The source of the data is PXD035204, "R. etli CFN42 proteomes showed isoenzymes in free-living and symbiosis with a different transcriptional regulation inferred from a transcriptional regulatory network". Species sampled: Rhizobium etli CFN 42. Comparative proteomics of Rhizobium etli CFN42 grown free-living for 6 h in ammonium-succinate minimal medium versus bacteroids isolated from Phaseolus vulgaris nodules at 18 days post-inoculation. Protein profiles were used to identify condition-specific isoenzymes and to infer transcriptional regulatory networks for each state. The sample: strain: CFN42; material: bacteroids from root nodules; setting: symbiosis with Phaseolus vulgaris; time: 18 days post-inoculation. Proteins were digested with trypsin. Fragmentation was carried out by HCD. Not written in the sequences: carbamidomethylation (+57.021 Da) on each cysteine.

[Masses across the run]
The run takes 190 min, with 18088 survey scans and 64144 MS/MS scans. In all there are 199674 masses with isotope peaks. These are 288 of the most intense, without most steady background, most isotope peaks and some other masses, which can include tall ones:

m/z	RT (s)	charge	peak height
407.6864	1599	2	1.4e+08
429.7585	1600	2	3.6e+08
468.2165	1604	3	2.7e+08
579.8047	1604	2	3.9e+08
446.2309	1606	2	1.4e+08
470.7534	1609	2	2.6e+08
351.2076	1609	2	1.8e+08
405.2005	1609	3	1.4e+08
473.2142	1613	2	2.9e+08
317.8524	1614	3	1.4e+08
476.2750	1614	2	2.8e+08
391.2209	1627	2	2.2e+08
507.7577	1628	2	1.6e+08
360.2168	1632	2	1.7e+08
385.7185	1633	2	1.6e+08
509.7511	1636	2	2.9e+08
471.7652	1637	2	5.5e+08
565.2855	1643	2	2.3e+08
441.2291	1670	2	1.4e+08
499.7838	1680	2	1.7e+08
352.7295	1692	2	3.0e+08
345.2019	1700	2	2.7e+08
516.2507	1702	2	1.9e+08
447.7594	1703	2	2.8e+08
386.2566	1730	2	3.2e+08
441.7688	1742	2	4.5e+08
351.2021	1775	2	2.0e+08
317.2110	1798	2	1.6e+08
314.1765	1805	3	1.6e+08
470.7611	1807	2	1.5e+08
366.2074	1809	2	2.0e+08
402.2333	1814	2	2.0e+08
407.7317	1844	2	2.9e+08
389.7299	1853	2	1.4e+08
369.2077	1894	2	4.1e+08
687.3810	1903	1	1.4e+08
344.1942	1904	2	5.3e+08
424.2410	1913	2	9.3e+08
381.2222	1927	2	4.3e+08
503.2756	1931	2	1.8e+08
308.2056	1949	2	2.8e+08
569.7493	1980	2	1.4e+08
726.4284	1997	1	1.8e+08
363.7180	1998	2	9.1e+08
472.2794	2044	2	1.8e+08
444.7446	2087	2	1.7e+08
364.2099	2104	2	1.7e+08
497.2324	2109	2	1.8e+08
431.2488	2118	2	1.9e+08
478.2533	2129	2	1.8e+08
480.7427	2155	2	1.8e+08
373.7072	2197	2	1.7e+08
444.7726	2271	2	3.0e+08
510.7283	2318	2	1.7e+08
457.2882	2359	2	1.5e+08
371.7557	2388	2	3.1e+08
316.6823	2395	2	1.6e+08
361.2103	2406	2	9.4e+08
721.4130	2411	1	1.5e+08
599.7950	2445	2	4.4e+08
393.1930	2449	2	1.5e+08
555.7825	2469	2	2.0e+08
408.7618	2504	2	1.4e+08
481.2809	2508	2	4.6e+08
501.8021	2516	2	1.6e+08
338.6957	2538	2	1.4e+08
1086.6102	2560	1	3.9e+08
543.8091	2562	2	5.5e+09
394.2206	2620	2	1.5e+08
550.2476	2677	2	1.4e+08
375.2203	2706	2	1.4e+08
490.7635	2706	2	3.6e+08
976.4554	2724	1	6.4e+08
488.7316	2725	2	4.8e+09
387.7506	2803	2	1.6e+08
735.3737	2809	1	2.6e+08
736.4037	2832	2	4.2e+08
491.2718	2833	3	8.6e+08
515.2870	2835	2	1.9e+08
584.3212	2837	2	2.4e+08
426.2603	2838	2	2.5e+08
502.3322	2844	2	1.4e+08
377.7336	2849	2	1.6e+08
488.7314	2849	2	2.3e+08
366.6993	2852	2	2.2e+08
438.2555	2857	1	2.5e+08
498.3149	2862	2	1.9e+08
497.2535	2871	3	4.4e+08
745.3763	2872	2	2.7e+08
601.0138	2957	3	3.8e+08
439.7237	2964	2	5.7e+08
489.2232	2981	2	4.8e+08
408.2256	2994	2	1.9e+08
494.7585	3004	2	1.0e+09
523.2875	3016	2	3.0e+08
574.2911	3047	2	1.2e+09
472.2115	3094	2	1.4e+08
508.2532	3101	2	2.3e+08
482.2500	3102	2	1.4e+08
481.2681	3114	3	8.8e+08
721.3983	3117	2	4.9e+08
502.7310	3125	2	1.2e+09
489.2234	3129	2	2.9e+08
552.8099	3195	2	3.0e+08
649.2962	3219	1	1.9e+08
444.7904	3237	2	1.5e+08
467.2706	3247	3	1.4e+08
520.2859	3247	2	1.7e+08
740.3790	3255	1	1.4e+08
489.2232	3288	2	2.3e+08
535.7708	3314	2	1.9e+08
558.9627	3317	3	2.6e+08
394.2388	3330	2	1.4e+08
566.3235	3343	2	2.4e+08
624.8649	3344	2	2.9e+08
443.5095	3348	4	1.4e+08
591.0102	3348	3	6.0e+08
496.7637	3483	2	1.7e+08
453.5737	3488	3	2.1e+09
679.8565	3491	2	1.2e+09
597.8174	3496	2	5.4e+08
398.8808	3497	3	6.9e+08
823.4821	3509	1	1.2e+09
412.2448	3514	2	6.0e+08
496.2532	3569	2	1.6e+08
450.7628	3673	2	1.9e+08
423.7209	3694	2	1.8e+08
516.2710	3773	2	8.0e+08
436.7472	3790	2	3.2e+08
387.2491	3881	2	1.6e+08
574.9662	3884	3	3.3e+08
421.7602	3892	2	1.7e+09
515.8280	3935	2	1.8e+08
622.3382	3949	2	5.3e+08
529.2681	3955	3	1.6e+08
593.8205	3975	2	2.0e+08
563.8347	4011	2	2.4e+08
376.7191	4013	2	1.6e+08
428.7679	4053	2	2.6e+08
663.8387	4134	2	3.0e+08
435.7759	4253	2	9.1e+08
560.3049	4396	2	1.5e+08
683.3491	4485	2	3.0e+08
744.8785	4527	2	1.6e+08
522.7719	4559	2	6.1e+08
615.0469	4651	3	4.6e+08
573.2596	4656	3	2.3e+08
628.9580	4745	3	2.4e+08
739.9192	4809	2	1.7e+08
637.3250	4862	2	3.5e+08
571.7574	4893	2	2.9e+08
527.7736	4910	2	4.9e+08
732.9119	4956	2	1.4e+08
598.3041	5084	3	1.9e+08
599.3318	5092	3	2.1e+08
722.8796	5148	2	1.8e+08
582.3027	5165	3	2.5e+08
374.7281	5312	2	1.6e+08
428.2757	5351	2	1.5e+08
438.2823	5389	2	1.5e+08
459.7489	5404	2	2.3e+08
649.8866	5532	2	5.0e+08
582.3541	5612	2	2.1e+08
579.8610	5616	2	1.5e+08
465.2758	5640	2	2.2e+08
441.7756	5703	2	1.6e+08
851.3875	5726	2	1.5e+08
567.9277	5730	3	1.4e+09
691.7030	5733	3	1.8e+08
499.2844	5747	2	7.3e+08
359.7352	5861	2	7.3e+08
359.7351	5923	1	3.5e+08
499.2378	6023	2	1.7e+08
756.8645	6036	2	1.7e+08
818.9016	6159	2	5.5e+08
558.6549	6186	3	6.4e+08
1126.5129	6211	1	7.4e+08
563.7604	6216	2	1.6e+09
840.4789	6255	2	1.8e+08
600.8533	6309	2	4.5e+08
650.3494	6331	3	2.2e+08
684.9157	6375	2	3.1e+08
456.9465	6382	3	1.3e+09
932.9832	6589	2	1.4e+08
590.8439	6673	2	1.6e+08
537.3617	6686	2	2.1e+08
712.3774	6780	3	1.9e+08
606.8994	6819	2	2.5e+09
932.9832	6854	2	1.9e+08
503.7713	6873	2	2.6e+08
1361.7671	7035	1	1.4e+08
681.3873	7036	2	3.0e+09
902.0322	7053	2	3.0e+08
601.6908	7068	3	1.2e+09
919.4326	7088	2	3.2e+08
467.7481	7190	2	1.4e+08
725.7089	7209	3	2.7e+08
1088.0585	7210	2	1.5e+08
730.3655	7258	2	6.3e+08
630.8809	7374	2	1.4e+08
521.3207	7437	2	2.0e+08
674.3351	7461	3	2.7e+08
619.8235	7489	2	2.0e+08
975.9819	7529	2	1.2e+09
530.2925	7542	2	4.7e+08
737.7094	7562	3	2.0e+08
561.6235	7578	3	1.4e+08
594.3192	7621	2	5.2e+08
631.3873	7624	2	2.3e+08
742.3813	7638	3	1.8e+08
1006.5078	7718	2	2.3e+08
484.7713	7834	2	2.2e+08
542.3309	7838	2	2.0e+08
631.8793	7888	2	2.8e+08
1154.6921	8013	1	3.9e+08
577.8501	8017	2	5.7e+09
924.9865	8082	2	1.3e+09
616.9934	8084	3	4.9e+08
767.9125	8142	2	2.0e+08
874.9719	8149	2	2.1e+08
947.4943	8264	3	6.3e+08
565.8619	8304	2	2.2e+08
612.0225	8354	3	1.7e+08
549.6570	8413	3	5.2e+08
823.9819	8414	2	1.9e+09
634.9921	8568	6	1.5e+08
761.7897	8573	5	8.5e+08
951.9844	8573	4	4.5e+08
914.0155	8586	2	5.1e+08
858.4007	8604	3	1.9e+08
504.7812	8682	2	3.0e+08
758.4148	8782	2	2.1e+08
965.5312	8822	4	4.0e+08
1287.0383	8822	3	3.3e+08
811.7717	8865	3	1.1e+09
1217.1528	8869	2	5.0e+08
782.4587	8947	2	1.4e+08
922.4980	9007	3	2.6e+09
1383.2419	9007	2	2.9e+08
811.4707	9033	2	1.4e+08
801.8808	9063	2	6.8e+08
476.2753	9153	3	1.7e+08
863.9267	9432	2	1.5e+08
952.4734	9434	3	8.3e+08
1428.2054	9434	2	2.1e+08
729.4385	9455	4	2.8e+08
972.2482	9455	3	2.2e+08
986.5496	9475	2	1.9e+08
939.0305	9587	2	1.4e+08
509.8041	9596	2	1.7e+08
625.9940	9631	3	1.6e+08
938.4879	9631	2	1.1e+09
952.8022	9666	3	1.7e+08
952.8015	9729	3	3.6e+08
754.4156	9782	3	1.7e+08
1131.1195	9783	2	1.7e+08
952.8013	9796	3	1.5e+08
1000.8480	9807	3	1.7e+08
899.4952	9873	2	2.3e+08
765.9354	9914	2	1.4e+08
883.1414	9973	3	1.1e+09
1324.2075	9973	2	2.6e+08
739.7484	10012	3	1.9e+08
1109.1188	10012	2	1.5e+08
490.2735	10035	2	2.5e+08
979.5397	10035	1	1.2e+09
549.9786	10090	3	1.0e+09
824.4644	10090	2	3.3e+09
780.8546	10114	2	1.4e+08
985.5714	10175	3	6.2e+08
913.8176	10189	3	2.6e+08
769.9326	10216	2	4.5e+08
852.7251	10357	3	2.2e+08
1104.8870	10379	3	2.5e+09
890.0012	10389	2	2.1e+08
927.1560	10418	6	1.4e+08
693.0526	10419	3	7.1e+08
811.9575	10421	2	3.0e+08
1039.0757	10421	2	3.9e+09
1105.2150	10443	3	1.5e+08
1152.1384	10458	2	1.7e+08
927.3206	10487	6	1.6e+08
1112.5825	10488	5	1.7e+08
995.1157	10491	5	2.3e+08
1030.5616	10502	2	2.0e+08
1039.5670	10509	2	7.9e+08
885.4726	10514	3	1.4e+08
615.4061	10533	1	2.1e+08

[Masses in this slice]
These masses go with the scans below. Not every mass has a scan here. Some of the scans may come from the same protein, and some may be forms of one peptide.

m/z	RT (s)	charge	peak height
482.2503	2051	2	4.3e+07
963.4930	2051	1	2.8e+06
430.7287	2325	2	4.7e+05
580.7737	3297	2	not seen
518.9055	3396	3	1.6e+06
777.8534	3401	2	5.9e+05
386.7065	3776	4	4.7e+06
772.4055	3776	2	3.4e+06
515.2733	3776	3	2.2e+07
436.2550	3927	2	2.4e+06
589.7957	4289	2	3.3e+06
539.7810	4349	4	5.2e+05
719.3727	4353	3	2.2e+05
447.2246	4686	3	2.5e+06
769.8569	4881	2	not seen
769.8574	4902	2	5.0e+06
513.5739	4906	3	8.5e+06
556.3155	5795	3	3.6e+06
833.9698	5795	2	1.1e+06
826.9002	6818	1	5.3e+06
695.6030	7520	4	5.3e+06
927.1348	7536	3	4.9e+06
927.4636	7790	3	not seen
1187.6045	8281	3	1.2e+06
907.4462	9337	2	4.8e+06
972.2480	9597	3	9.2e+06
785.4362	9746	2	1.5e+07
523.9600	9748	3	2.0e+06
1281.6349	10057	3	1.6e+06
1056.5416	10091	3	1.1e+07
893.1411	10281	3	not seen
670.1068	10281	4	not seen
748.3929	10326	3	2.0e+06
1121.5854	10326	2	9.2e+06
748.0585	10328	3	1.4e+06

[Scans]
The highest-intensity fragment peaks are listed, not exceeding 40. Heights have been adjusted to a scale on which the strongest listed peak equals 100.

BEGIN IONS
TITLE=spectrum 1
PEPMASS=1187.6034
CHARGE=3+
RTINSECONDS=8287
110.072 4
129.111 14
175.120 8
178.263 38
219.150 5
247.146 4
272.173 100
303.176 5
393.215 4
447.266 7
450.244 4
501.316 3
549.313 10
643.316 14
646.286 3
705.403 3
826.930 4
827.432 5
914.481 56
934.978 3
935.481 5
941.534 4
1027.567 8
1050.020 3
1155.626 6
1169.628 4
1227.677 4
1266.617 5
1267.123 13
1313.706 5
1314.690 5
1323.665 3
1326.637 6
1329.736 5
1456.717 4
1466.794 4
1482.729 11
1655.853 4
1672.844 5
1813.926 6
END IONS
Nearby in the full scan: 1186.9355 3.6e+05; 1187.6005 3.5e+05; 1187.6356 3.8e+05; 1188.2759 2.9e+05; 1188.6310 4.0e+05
Peak assignments: none made
Possible peptides: unassigned

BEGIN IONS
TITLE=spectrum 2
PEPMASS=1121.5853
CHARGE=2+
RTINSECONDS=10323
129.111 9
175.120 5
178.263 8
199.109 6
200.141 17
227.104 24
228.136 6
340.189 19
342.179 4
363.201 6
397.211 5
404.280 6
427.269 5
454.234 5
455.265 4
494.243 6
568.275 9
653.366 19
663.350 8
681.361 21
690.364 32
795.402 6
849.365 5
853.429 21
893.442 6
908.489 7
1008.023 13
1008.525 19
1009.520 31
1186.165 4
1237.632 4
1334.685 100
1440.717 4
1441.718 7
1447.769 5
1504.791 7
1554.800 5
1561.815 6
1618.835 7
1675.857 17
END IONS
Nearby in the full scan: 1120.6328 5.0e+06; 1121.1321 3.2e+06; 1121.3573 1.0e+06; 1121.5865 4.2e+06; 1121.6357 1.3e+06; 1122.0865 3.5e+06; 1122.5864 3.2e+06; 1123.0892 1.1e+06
Peak assignments: 175.120: y1 +R | 363.201: y3 +ST | 494.243: y4 +M | 690.364: y6 +PV | 853.429: y7 +Y | 1009.520: y9 +GV | 1237.632: y11 +DI | 1334.685: y12 +P | 1447.769: y13 +L | 1504.791: y14 +G | 1561.815: y15 +G | 1618.835: y16 +G | 1675.857: y17 +G | 1008.023: y20++ +PEL | 228.136: b2 +NI | 454.234: b4 +PE | 681.361: b7 +LGG | 795.402: b9 +GG | 908.489: b10 +L | 663.350: b7-H2O | 200.141: a2 | 653.366: a7 | 199.109: internal PE-CO | 227.104: internal PE | 340.189: internal IPE | 397.211: internal PELG | 1008.525: y20++ 13C
Possible peptides:
#1 NIPELGGGGLPDIGVYPVMSTR, probability 0.99

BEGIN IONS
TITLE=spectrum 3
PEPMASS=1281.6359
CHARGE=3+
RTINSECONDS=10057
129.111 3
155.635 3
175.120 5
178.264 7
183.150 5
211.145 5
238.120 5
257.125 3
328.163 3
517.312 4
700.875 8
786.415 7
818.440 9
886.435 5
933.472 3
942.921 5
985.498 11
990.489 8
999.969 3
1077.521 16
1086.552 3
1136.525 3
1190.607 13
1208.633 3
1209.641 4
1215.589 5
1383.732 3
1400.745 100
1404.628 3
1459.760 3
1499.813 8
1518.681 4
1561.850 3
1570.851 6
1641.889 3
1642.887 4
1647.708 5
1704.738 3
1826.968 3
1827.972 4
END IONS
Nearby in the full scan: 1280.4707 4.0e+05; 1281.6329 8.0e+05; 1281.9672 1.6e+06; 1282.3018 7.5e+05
Peak assignments: 175.120: y1 +R | 517.312: y5 | 818.440: y8 +TAE | 933.472: y9 +D | 990.489: y10 +G | 1077.521: y11 +S | 1190.607: y12 +L | 1400.745: y14 +PI | 700.875: y14++ | 1499.813: y15 +V | 1570.851: y16 +A | 1641.889: y17 +A | 1826.968: y19 +GQ | 886.435: b8 | 985.498: b9 +V | 1086.552: b10 +T | 1215.589: b11 +E | 1518.681: b14 +GMD | 1647.708: b15 +E | 1704.738: b16 +G | 1136.525: b22++ | 942.921: b18-H2O++ | 183.150: internal PI-CO | 211.145: internal PI | 257.125: internal GQA | 328.163: internal GQAA | 1642.887: y17 13C | 1827.972: y19 13C
Possible peptides:
#1 IAGCTVHFVTEGMDEGPTIGQAAVPILSGDTAESLAAR at M+1, probability 0.99

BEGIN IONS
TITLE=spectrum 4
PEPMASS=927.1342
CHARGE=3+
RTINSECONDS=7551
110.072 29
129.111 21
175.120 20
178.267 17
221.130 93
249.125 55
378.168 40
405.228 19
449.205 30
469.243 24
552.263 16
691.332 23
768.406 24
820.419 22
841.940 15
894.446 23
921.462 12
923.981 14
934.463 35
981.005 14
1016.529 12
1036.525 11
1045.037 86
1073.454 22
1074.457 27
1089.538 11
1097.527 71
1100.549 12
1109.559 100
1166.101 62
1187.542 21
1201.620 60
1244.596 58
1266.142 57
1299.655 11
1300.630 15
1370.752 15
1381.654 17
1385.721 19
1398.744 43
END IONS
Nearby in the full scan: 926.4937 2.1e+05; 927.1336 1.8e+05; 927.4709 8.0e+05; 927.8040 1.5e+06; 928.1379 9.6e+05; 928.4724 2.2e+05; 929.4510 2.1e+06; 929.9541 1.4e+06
Peak assignments: 175.120: y1 +R | 820.419: y7 | 934.463: y8 +N | 1097.527: y9 +Y | 1244.596: y10 +F | 1381.654: y11 +H | 923.981: y15++ | 981.005: y16++ +N | 1016.529: y17++ +A | 1045.037: y18++ +G | 1109.559: y19++ +E | 1166.101: y20++ +L | 1201.620: y21++ +A | 1266.142: y22++ +E | 249.125: b2 +TF | 378.168: b3 +E | 449.205: b4 +A | 691.332: b6 +LE | 1089.538: b10 | 1398.744: b13 +PIV | 768.406: b14++ +H | 841.940: b15++ +F | 1036.525: y18-NH3++ | 1100.549: y19-H2O++ | 221.130: a2 | 1370.752: a13 | 921.462: precursor-NH3+++ | 110.072: immonium H
Possible peptides:
#1 TFEALEGANRPIVHFYNSTSELQR, probability 0.99

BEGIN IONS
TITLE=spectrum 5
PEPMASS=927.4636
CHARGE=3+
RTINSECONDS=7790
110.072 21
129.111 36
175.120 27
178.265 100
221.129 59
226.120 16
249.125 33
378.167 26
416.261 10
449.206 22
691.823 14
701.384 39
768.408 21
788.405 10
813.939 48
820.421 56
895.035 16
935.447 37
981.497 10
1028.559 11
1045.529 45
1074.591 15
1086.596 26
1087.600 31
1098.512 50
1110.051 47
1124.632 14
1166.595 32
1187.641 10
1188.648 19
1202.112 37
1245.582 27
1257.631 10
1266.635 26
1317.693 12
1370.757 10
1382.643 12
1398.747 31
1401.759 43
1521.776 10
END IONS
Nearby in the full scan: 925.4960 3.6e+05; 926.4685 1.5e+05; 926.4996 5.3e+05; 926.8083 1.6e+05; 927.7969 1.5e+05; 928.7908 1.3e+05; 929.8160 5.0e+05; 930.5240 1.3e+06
Compared with scan 4, this peptide measures about 0.99 Da heavier. Recurring here: scan 4's b2, b3, b4, b13, b14++, y1 and y7. Moved by the same mass, divided by the ion's charge: that scan's y8 to 935.447, y9 to 1098.512, y10 to 1245.582, y11 to 1382.643, y16++ to 981.497.
Peak assignments: 175.120: y1 +R | 416.261: y3 +LQ | 820.421: y7 | 935.447: y8 +N(deam) | 1098.512: y9 +Y | 1245.582: y10 +F | 1382.643: y11 +H | 691.823: y11++ | 981.497: y16++ | 1045.529: y18++ +GA | 1110.051: y19++ +E | 1166.595: y20++ +L | 1202.112: y21++ +A | 1266.635: y22++ +E | 249.125: b2 +TF | 378.167: b3 +E | 449.206: b4 +A | 1398.747: b13 | 768.408: b14++ +H | 1257.631: y22-H2O++ | 221.129: a2 | 1370.757: a13 | 110.072: immonium H
Possible peptides:
#1 TFEALEGANRPIVHFYN(deam)STSELQR, probability 0.99

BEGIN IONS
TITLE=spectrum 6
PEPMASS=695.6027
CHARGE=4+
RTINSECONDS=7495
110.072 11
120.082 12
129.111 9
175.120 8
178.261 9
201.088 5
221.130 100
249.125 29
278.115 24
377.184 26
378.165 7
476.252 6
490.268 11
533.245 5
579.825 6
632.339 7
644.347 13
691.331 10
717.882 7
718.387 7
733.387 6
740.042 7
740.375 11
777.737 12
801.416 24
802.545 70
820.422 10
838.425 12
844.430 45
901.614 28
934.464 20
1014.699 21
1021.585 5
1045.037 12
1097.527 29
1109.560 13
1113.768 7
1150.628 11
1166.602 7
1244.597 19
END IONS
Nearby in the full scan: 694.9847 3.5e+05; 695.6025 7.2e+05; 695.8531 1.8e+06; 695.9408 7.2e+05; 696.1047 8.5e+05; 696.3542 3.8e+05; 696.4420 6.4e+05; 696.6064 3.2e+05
The same neutral mass as scan 4, at another charge. The peaks in common include that scan's b6, y1, y7, y8, y9, y10, y18++ and y19++.
Peak assignments: 175.120: y1 +R | 632.339: y5 | 733.387: y6 +T | 820.422: y7 +S | 934.464: y8 +N | 1097.527: y9 +Y | 1244.597: y10 +F | 1045.037: y18++ | 1109.560: y19++ +E | 740.042: y19+++ | 777.737: y20+++ +L | 801.416: y21+++ +A | 844.430: y22+++ +E | 249.125: b2 +TF | 378.165: b3 +E | 691.331: b6 +ALE | 221.130: a2 | 201.088: internal EA | 278.115: internal YN | 110.072: immonium H | 120.082: immonium F | 740.375: y19+++ 13C
Possible peptides:
#1 TFEALEGANRPIVHFYNSTSELQR, probability 0.99

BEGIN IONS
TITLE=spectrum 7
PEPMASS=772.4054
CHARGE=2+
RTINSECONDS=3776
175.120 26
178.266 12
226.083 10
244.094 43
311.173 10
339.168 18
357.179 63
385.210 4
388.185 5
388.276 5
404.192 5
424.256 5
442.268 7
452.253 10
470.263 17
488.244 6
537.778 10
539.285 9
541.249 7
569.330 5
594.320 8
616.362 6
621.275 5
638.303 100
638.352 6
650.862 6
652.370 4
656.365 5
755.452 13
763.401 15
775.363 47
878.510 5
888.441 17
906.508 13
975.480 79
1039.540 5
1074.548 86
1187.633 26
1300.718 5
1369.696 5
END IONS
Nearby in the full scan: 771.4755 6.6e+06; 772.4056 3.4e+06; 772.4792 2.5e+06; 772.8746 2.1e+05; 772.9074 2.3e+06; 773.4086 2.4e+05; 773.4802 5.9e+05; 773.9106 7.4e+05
Peak assignments: 175.120: y1 +R | 404.192: y3 +ND | 541.249: y4 +H | 638.303: y5 +P | 775.363: y6 +H | 388.185: y6++ | 888.441: y7 +L | 975.480: y8 +S | 488.244: y8++ | 1074.548: y9 +V | 537.778: y9++ | 1187.633: y10 +I | 594.320: y10++ | 1300.718: y11 +L | 650.862: y11++ | 244.094: b2 +EN | 357.179: b3 +L | 470.263: b4 +I | 569.330: b5 +V | 656.365: b6 +S | 906.508: b8 +LH | 1369.696: b12 | 621.275: y5-NH3 | 226.083: b2-H2O | 339.168: b3-H2O | 452.253: b4-H2O | 638.352: b6-H2O | 442.268: a4 | 878.510: a8 | 763.401: precursor-H2O++
Possible peptides:
#1 ENLIVSLHPHNDR, probability 0.99

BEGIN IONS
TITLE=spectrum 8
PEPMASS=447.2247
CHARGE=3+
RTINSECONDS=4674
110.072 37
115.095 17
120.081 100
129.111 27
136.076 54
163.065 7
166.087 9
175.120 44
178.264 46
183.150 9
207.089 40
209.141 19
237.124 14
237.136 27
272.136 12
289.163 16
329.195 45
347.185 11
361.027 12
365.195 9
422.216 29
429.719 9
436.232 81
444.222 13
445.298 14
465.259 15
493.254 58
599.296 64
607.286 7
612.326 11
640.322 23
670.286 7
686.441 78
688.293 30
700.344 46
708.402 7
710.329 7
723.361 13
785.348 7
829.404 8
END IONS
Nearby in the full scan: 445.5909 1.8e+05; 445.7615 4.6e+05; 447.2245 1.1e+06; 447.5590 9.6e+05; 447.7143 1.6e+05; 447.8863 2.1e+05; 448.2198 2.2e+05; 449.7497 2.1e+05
Peak assignments: 175.120: y1 +R | 289.163: y2 +N | 436.232: y3 +F | 599.296: y4 +Y | 700.344: y5 +T | 237.136: b2 +HV | 365.195: b3 +Q | 422.216: b4 +G | 493.254: b5 +A | 640.322: b6 +F | 272.136: y2-NH3 | 829.404: y6-H2O | 347.185: b3-H2O | 723.361: b7-H2O | 209.141: a2 | 465.259: a5 | 612.326: a6 | 110.072: immonium H | 120.081: immonium F | 136.076: immonium Y
Possible peptides:
#1 HVQGAFTYFNR, probability 0.99

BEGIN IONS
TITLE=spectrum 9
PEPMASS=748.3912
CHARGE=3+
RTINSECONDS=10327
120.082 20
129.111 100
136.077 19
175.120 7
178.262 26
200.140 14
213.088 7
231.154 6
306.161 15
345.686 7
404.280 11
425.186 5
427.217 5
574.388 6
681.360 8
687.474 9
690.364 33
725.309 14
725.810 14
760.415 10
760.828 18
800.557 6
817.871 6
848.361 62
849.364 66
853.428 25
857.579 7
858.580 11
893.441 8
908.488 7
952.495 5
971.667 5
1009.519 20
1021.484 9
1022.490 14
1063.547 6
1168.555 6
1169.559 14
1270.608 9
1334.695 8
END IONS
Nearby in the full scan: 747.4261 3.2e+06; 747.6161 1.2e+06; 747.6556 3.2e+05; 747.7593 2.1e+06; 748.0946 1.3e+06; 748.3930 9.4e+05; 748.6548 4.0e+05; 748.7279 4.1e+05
Peak assignments: 175.120: y1 +R | 690.364: y6 | 345.686: y6++ | 853.428: y7 +Y | 427.217: y7++ | 952.495: y8 +V | 1009.519: y9 +G | 1334.695: y12 +PDI | 681.360: b7 | 908.488: b10 +GGL | 200.140: a2 | 136.077: immonium Y
Possible peptides:
#1 NIPELGGGGLPDIGVYPVMSTR at M+1, probability 0.90

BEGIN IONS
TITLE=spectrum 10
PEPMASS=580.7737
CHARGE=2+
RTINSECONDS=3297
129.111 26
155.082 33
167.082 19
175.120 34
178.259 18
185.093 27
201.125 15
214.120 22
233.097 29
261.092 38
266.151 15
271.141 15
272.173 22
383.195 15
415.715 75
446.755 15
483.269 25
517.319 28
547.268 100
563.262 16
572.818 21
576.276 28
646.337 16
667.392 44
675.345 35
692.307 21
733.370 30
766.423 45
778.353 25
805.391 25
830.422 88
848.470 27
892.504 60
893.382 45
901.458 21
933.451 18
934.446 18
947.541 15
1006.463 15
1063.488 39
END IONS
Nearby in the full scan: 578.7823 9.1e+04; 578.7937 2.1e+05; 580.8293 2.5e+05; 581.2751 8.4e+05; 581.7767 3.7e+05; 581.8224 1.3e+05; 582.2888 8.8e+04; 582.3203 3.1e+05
Peak assignments: 175.120: y1 +R | 778.353: y6 | 893.382: y7 +D | 1006.463: y8 +I | 1063.488: y9 +G | 155.082: b2 +PG | 383.195: b4 +ID
Possible peptides:
#1 PGIDCSNIER, probability 0.99

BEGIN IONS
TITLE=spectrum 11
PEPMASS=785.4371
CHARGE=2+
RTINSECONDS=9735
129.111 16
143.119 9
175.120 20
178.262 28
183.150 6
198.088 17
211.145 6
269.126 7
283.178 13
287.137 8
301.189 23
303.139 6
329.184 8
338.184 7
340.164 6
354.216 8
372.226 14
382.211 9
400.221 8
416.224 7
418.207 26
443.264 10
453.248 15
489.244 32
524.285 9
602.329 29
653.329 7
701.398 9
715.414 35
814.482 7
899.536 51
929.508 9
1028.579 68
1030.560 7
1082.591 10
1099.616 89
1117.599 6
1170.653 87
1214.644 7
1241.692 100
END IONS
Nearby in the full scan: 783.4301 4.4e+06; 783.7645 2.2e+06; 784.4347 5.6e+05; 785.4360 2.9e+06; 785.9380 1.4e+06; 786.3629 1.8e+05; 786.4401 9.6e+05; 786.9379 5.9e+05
Peak assignments: 175.120: y1 +R | 418.207: y4 +GAD | 489.244: y5 +A | 602.329: y6 +L | 715.414: y7 +L | 899.536: y9 +LA | 1028.579: y10 +E | 1099.616: y11 +A | 1170.653: y12 +A | 1241.692: y13 +A | 329.184: b4 | 400.221: b5 +A | 1082.591: y11-NH3 | 198.088: b3-H2O | 382.211: b5-H2O | 453.248: b6-H2O | 524.285: b7-H2O | 653.329: b8-H2O | 301.189: a4 | 372.226: a5
Possible peptides:
#1 GTGIAAAELALLAGADR, probability 0.99

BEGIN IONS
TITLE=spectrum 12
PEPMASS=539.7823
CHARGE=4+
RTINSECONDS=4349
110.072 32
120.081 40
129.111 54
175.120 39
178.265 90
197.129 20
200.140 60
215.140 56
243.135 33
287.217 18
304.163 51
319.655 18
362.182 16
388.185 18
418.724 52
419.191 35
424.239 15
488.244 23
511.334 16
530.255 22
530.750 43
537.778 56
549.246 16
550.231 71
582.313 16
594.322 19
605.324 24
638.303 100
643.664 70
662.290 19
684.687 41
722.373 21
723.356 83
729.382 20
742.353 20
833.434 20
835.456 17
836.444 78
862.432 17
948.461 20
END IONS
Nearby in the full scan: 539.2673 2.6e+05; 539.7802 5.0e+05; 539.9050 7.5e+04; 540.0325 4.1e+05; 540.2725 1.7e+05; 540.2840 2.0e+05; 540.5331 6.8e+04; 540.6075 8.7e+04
Against scan 7, the neutral mass is about 612.30 Da heavier. Recurring here: that scan's y1, y5, y6++, y8++, y9++ and y10++.
Peak assignments: 175.120: y1 +R | 638.303: y5 | 319.655: y5++ | 388.185: y6++ +H | 488.244: y8++ +SL | 537.778: y9++ +V | 594.322: y10++ +I | 605.324: y15+++ | 643.664: y16+++ +D | 742.353: b6 | 582.313: b10-H2O++ | 200.140: a2 | 110.072: immonium H
Possible peptides:
#1 NLDNRENLIVSLHPHNDR, probability 0.99

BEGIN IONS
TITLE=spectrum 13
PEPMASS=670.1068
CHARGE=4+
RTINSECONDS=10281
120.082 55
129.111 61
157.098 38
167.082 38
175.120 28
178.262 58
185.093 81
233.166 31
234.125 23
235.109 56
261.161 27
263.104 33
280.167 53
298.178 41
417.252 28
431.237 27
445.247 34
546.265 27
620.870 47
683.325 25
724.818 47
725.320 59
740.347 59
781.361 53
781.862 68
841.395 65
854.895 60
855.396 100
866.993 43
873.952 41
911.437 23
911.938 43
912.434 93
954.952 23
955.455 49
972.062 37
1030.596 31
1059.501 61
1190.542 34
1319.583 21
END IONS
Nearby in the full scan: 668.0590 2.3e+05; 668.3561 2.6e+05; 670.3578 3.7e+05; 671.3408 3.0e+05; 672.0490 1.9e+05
Peak assignments: 175.120: y1 +R | 866.993: y15++ | 972.062: y17++ +PL | 263.104: b2 +DF | 912.434: b17-H2O++ | 235.109: a2 | 120.082: immonium F
Possible peptides:
#1 DFVGSDNPLTTTILTEHLLQLGHR, probability 0.60

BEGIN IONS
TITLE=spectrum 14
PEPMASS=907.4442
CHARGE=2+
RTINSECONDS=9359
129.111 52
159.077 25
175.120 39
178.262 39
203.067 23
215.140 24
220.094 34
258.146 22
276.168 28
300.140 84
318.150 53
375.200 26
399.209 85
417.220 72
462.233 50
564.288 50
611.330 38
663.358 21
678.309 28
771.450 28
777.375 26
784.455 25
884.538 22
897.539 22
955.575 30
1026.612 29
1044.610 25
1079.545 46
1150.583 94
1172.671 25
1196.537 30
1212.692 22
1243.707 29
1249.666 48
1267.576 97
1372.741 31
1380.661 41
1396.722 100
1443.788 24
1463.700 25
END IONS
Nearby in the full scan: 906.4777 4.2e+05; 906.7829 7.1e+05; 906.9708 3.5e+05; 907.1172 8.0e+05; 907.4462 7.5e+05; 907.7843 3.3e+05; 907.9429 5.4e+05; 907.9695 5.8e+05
Peak assignments: none made
Possible peptides: no confident match

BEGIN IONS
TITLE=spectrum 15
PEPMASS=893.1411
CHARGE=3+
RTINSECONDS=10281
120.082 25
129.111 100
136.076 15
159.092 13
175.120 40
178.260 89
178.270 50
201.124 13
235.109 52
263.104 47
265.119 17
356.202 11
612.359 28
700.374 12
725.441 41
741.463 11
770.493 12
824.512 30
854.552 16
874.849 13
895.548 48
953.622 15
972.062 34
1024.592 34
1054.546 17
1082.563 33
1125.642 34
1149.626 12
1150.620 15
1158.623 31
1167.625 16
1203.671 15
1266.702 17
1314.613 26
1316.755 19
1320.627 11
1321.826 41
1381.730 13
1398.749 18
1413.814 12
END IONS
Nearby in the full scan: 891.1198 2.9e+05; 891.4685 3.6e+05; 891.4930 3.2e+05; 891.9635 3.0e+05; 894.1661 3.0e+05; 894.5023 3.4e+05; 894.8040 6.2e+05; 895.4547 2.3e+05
Peak assignments: 175.120: y1 +R | 1203.671: y10 | 1316.755: y11 +L | 972.062: y17++ | 1158.623: y21++ | 263.104: b2 +DF | 1149.626: y21-H2O++ | 235.109: a2 | 120.082: immonium F
Possible peptides:
#1 DFVGSDNPLTTTILTEHLLQLGHR, probability 0.90

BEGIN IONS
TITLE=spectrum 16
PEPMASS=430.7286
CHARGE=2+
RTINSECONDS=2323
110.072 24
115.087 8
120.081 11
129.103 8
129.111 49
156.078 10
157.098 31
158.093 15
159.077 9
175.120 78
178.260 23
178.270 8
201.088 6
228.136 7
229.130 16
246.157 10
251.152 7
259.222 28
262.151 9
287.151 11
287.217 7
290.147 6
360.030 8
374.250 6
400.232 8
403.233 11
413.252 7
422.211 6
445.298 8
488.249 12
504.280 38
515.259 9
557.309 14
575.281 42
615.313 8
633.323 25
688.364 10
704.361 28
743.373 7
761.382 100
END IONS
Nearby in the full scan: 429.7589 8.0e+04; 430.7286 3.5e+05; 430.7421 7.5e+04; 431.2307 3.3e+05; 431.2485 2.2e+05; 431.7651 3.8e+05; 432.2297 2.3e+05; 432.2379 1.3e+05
Peak assignments: 175.120: y1 +R | 290.147: y2 +D | 403.233: y3 +L | 504.280: y4 +T | 633.323: y5 +E | 704.361: y6 +A | 761.382: y7 +G | 157.098: b2 +VG | 228.136: b3 +A | 158.093: y1-NH3 | 615.313: y5-H2O | 743.373: y7-H2O | 129.103: a2 | 201.088: internal AE
Possible peptides:
#1 VGAETLDR, probability 0.99

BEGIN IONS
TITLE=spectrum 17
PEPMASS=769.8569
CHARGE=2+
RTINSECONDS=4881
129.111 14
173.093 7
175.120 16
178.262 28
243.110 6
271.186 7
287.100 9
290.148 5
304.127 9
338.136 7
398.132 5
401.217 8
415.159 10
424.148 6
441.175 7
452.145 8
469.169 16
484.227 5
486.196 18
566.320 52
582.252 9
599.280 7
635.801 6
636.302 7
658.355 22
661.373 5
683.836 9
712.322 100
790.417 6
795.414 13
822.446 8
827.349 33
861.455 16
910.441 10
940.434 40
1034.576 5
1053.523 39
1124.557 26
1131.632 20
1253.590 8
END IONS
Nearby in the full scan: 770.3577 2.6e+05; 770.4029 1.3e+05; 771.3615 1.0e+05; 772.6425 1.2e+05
Peak assignments: 175.120: y1 +R | 290.148: y2 +D | 484.227: y4 +GH | 712.322: y6 +PM | 827.349: y7 +D | 940.434: y8 +I | 1053.523: y9 +L | 1124.557: y10 +A | 683.836: y12++ +NQ | 287.100: b3 +DGN | 415.159: b4 +Q | 486.196: b5 +A | 599.280: b6 +L | 398.132: b4-NH3 | 469.169: b5-NH3 | 582.252: b6-NH3 | 243.110: internal NQ
Possible peptides:
#1 DGNQALIDPMGHDR, probability 0.99

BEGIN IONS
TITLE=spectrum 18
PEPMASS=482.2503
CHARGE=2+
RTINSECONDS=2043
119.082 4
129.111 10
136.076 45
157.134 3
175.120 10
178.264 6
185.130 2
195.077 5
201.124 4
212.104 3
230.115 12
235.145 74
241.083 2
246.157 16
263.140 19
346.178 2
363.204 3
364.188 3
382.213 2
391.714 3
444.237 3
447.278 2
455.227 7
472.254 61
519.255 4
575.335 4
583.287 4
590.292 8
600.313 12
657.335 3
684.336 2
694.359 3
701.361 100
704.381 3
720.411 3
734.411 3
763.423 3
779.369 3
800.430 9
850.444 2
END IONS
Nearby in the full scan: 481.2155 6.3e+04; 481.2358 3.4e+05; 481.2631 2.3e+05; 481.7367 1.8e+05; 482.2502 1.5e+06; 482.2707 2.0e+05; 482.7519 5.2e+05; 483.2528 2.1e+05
Peak assignments: 175.120: y1 +R | 246.157: y2 +A | 472.254: y4 +PE | 600.313: y5 +Q | 701.361: y6 +T | 800.430: y7 +V | 263.140: b2 +YV | 364.188: b3 +T | 455.227: y4-NH3 | 583.287: y5-NH3 | 684.336: y6-NH3 | 391.714: y7-H2O++ | 346.178: b3-H2O | 235.145: a2 | 201.124: internal VT | 212.104: internal TQ-H2O | 230.115: internal TQ | 136.076: immonium Y
Possible peptides:
#1 YVTQPEAR, probability 0.99

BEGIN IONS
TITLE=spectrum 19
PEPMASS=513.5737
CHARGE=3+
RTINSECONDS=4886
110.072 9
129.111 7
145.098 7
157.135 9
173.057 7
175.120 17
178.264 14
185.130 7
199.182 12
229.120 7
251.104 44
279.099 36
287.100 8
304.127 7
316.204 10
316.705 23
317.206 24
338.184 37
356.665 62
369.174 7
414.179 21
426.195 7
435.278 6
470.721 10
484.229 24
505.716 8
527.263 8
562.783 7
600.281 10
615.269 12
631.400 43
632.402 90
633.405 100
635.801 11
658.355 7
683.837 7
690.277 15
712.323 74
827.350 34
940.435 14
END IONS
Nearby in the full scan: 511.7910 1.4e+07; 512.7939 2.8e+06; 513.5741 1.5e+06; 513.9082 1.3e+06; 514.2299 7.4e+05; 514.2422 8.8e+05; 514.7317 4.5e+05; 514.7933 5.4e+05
The same neutral mass as scan 17, at another charge and at about the same time. Recurring here: scan 17's b3, y1, y4, y6, y7, y8 and y12++.
Peak assignments: 175.120: y1 +R | 484.229: y4 +GHD | 615.269: y5 +M | 712.323: y6 +P | 356.665: y6++ | 827.350: y7 +D | 414.179: y7++ | 940.435: y8 +I | 470.721: y8++ | 527.263: y9++ +L | 562.783: y10++ +A | 683.837: y12++ +NQ | 173.057: b2 +DG | 287.100: b3 +N | 110.072: immonium H
Possible peptides:
#1 DGNQALIDPMGHDR, probability 0.99

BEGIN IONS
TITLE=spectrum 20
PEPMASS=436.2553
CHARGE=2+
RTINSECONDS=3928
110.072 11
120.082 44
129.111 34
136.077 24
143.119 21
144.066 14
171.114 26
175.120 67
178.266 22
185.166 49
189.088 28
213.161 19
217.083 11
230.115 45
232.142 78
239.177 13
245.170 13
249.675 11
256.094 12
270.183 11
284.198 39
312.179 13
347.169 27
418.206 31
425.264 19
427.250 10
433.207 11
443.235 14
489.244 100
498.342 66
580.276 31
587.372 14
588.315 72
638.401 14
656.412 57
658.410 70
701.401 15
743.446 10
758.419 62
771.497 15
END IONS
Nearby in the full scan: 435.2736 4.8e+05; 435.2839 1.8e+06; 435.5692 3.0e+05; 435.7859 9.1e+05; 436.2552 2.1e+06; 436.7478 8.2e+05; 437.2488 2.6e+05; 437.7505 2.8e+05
Peak assignments: 175.120: y1 +R | 232.142: y2 +G | 588.315: y5 +DQL | 701.401: y6 +I | 171.114: b2 +GI | 284.198: b3 +I | 143.119: a2 | 427.250: precursor-H2O++
Possible peptides:
#1 GIIDQLGR, probability 0.35

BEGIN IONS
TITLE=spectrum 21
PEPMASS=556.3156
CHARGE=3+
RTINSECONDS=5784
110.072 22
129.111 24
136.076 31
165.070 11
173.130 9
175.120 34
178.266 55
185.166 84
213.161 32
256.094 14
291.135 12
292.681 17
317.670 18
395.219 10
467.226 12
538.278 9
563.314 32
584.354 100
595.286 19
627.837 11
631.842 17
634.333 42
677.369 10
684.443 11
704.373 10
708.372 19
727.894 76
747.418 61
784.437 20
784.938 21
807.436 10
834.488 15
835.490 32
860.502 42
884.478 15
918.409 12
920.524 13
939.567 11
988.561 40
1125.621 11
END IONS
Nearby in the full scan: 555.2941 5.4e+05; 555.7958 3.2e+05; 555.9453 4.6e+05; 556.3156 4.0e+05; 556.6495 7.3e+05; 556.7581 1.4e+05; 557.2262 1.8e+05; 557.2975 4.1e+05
Peak assignments: 175.120: y1 +R | 584.354: y5 | 292.681: y5++ | 747.418: y6 +Y | 860.502: y7 +I | 988.561: y8 +Q | 1125.621: y9 +H | 563.314: y9++ | 627.837: y10++ +E | 677.369: y11++ +V | 727.894: y12++ +T | 784.437: y13++ +L | 213.161: b2 +VL | 807.436: b7 | 920.524: b8 +I | 395.219: b7-H2O++ | 185.166: a2 | 467.226: internal TVEH | 110.072: immonium H | 136.076: immonium Y | 784.938: y13++ 13C
Possible peptides:
#1 VLTVEHQIYPQALR, probability 0.99

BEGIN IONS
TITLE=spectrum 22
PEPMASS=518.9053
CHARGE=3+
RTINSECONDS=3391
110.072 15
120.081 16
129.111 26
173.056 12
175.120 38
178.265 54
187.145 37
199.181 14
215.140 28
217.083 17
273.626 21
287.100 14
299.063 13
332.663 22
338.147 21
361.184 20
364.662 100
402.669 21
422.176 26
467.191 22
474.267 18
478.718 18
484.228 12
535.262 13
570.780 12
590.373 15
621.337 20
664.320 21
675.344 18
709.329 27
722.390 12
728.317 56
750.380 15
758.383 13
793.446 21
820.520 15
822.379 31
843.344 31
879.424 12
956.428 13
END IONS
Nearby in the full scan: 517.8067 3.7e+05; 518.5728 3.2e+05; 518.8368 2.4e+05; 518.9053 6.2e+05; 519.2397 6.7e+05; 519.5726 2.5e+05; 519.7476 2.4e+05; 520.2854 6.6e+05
Against scan 19, the neutral mass is about 15.99 Da heavier. The peaks in common include that scan's b2, b3, y1 and y4. Shifted by that mass, divided by the ion's charge: scan 19's y6 to 728.317, y6++ to 364.662, y7 to 843.344, y7++ to 422.176, y8 to 956.428.
Peak assignments: 175.120: y1 +R | 484.228: y4 +GHD | 728.317: y6 +PM(ox) | 364.662: y6++ | 843.344: y7 +D | 422.176: y7++ | 956.428: y8 +I | 478.718: y8++ | 535.262: y9++ +L | 570.780: y10++ +A | 173.056: b2 +DG | 287.100: b3 +N | 664.320: y6-CH4SO | 332.663: y6-CH4SO++ | 110.072: immonium H
Possible peptides:
#1 DGNQALIDPM(ox)GHDR, probability 0.99

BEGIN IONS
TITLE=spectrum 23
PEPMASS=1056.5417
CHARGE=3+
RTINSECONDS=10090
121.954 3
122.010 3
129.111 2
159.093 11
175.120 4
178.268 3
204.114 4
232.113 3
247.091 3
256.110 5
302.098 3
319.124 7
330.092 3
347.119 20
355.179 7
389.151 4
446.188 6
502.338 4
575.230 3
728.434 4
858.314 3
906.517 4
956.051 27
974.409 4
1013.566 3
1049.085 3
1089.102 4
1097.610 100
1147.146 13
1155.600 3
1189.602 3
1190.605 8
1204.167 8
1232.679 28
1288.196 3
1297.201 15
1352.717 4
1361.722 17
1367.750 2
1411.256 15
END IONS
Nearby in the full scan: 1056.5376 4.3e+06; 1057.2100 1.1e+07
Peak assignments: 175.120: y1 +R | 502.338: y4 +LIT | 728.434: y6 +PE | 906.517: y15++ | 956.051: y16++ +V | 1013.566: y17++ +D | 1049.085: y18++ +A | 1097.610: y19++ +P | 1147.146: y20++ +V | 1204.167: y21++ +N | 1232.679: y22++ +G | 1297.201: y23++ +E | 1361.722: y24++ +E | 1411.256: y25++ +V | 347.119: b2 +WC | 446.188: b3 +V | 575.230: b4 +E | 974.409: b8 | 1155.600: y9-NH3 | 1367.750: y11-NH3 | 1089.102: y19-NH3++ | 1288.196: y23-H2O++ | 1352.717: y24-H2O++ | 858.314: b7-NH3 | 319.124: a2 | 389.151: internal CVE | 159.093: immonium W
Possible peptides:
#1 WCVEEGNVPADVSLQVLVQCRPELITR, probability 0.99

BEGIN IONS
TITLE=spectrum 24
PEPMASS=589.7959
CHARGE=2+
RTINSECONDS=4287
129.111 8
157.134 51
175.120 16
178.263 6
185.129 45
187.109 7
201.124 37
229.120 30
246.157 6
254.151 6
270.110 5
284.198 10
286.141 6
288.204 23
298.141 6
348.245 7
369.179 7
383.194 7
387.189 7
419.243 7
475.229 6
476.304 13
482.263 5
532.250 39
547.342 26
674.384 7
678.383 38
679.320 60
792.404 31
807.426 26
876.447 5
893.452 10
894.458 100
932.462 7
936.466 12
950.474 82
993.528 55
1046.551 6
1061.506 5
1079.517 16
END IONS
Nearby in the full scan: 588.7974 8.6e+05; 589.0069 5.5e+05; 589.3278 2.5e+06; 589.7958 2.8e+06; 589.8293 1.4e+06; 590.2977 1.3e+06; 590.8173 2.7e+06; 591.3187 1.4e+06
Peak assignments: 175.120: y1 +R | 475.229: y4 +NGE | 532.250: y5 +G | 679.320: y6 +F | 792.404: y7 +L | 893.452: y8 +T | 950.474: y9 +G | 1079.517: y10 +E | 229.120: b2 +VE | 286.141: b3 +G | 387.189: b4 +T | 932.462: y9-H2O | 1061.506: y10-H2O | 369.179: b4-H2O | 482.263: b5-H2O | 201.124: a2
Possible peptides:
#1 VEGTLFGNGER, probability 0.99

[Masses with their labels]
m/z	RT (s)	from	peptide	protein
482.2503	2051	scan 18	YVTQPEAR	leuA2
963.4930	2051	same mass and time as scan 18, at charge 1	YVTQPEAR	leuA2
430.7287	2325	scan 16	VGAETLDR	Transcriptional regulator protein, LacI family (Q2JYZ1)
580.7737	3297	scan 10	PGIDCSNIER	leuA2
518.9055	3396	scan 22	DGNQALIDPM(ox)GHDR	leuA2
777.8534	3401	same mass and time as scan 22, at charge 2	DGNQALIDPM(ox)GHDR	leuA2
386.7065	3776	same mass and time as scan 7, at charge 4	ENLIVSLHPHNDR	leuA2
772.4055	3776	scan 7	ENLIVSLHPHNDR	leuA2
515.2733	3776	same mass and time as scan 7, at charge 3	ENLIVSLHPHNDR	leuA2
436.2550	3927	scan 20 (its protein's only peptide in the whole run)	GIIDQLGR (only a guess)	Transcriptional regulator protein, ArsR family (Q2K0D1), if the peptide is right (rests on one peptide)
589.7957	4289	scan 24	VEGTLFGNGER	leuA2
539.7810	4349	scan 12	NLDNRENLIVSLHPHNDR	leuA2
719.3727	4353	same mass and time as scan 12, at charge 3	NLDNRENLIVSLHPHNDR	leuA2
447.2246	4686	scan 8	HVQGAFTYFNR	Probable oxidoreductase protein (Q2KDJ1)
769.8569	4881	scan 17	DGNQALIDPMGHDR	leuA2
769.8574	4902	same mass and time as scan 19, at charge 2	DGNQALIDPMGHDR	leuA2
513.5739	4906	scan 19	DGNQALIDPMGHDR	leuA2
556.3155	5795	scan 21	VLTVEHQIYPQALR	purN
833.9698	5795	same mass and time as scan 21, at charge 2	VLTVEHQIYPQALR	purN
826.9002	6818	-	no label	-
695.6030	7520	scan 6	TFEALEGANRPIVHFYNSTSELQR	leuA2
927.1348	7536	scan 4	TFEALEGANRPIVHFYNSTSELQR	leuA2
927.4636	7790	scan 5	TFEALEGANRPIVHFYN(deam)STSELQR	leuA2
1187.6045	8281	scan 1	no label	-
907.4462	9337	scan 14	no label	-
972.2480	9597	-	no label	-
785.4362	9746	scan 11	GTGIAAAELALLAGADR	leuA2
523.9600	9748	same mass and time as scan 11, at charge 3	GTGIAAAELALLAGADR	leuA2
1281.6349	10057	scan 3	IAGCTVHFVTEGMDEGPTIGQAAVPILSGDTAESLAAR at M+1	purN
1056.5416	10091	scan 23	WCVEEGNVPADVSLQVLVQCRPELITR	leuA2
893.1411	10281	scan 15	DFVGSDNPLTTTILTEHLLQLGHR	Transcriptional regulator protein, LacI family (Q2JYZ1)
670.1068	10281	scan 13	DFVGSDNPLTTTILTEHLLQLGHR (uncertain)	Transcriptional regulator protein, LacI family (Q2JYZ1), if the peptide is right
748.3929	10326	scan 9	NIPELGGGGLPDIGVYPVMSTR at M+1	Probable oxidoreductase protein (Q2KDJ1)
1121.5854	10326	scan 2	NIPELGGGGLPDIGVYPVMSTR	Probable oxidoreductase protein (Q2KDJ1)
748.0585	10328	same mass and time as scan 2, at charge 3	NIPELGGGGLPDIGVYPVMSTR	Probable oxidoreductase protein (Q2KDJ1)

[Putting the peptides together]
- Scans 2, 8 and 9: 2 peptides of Probable oxidoreductase protein (RHE_CH00272, Q2KDJ1). These scans cover residues 147-157 and 164-185 of its 328 residues.
- Scans 3 and 21: 2 peptides of Phosphoribosylglycinamide formyltransferase (purN, Q2KA46). These scans cover residues 118-169 of its 205 residues.
- Scans 4, 5, 6, 7, 10, 11, 12, 17, 18, 19, 22, 23 and 24: 9 peptides of 2-isopropylmalate synthase (leuA2, Q2K5Q2). These scans cover residues 51-64, 97-147, 242-287, 307-316 and 446-453 of its 572 residues.
- Scans 15 and 16: 2 peptides of Transcriptional regulator protein, LacI family (RHE_PF00305, Q2JYZ1). These scans cover residues 28-35 and 154-177 of its 335 residues. Scan 13 may belong here too.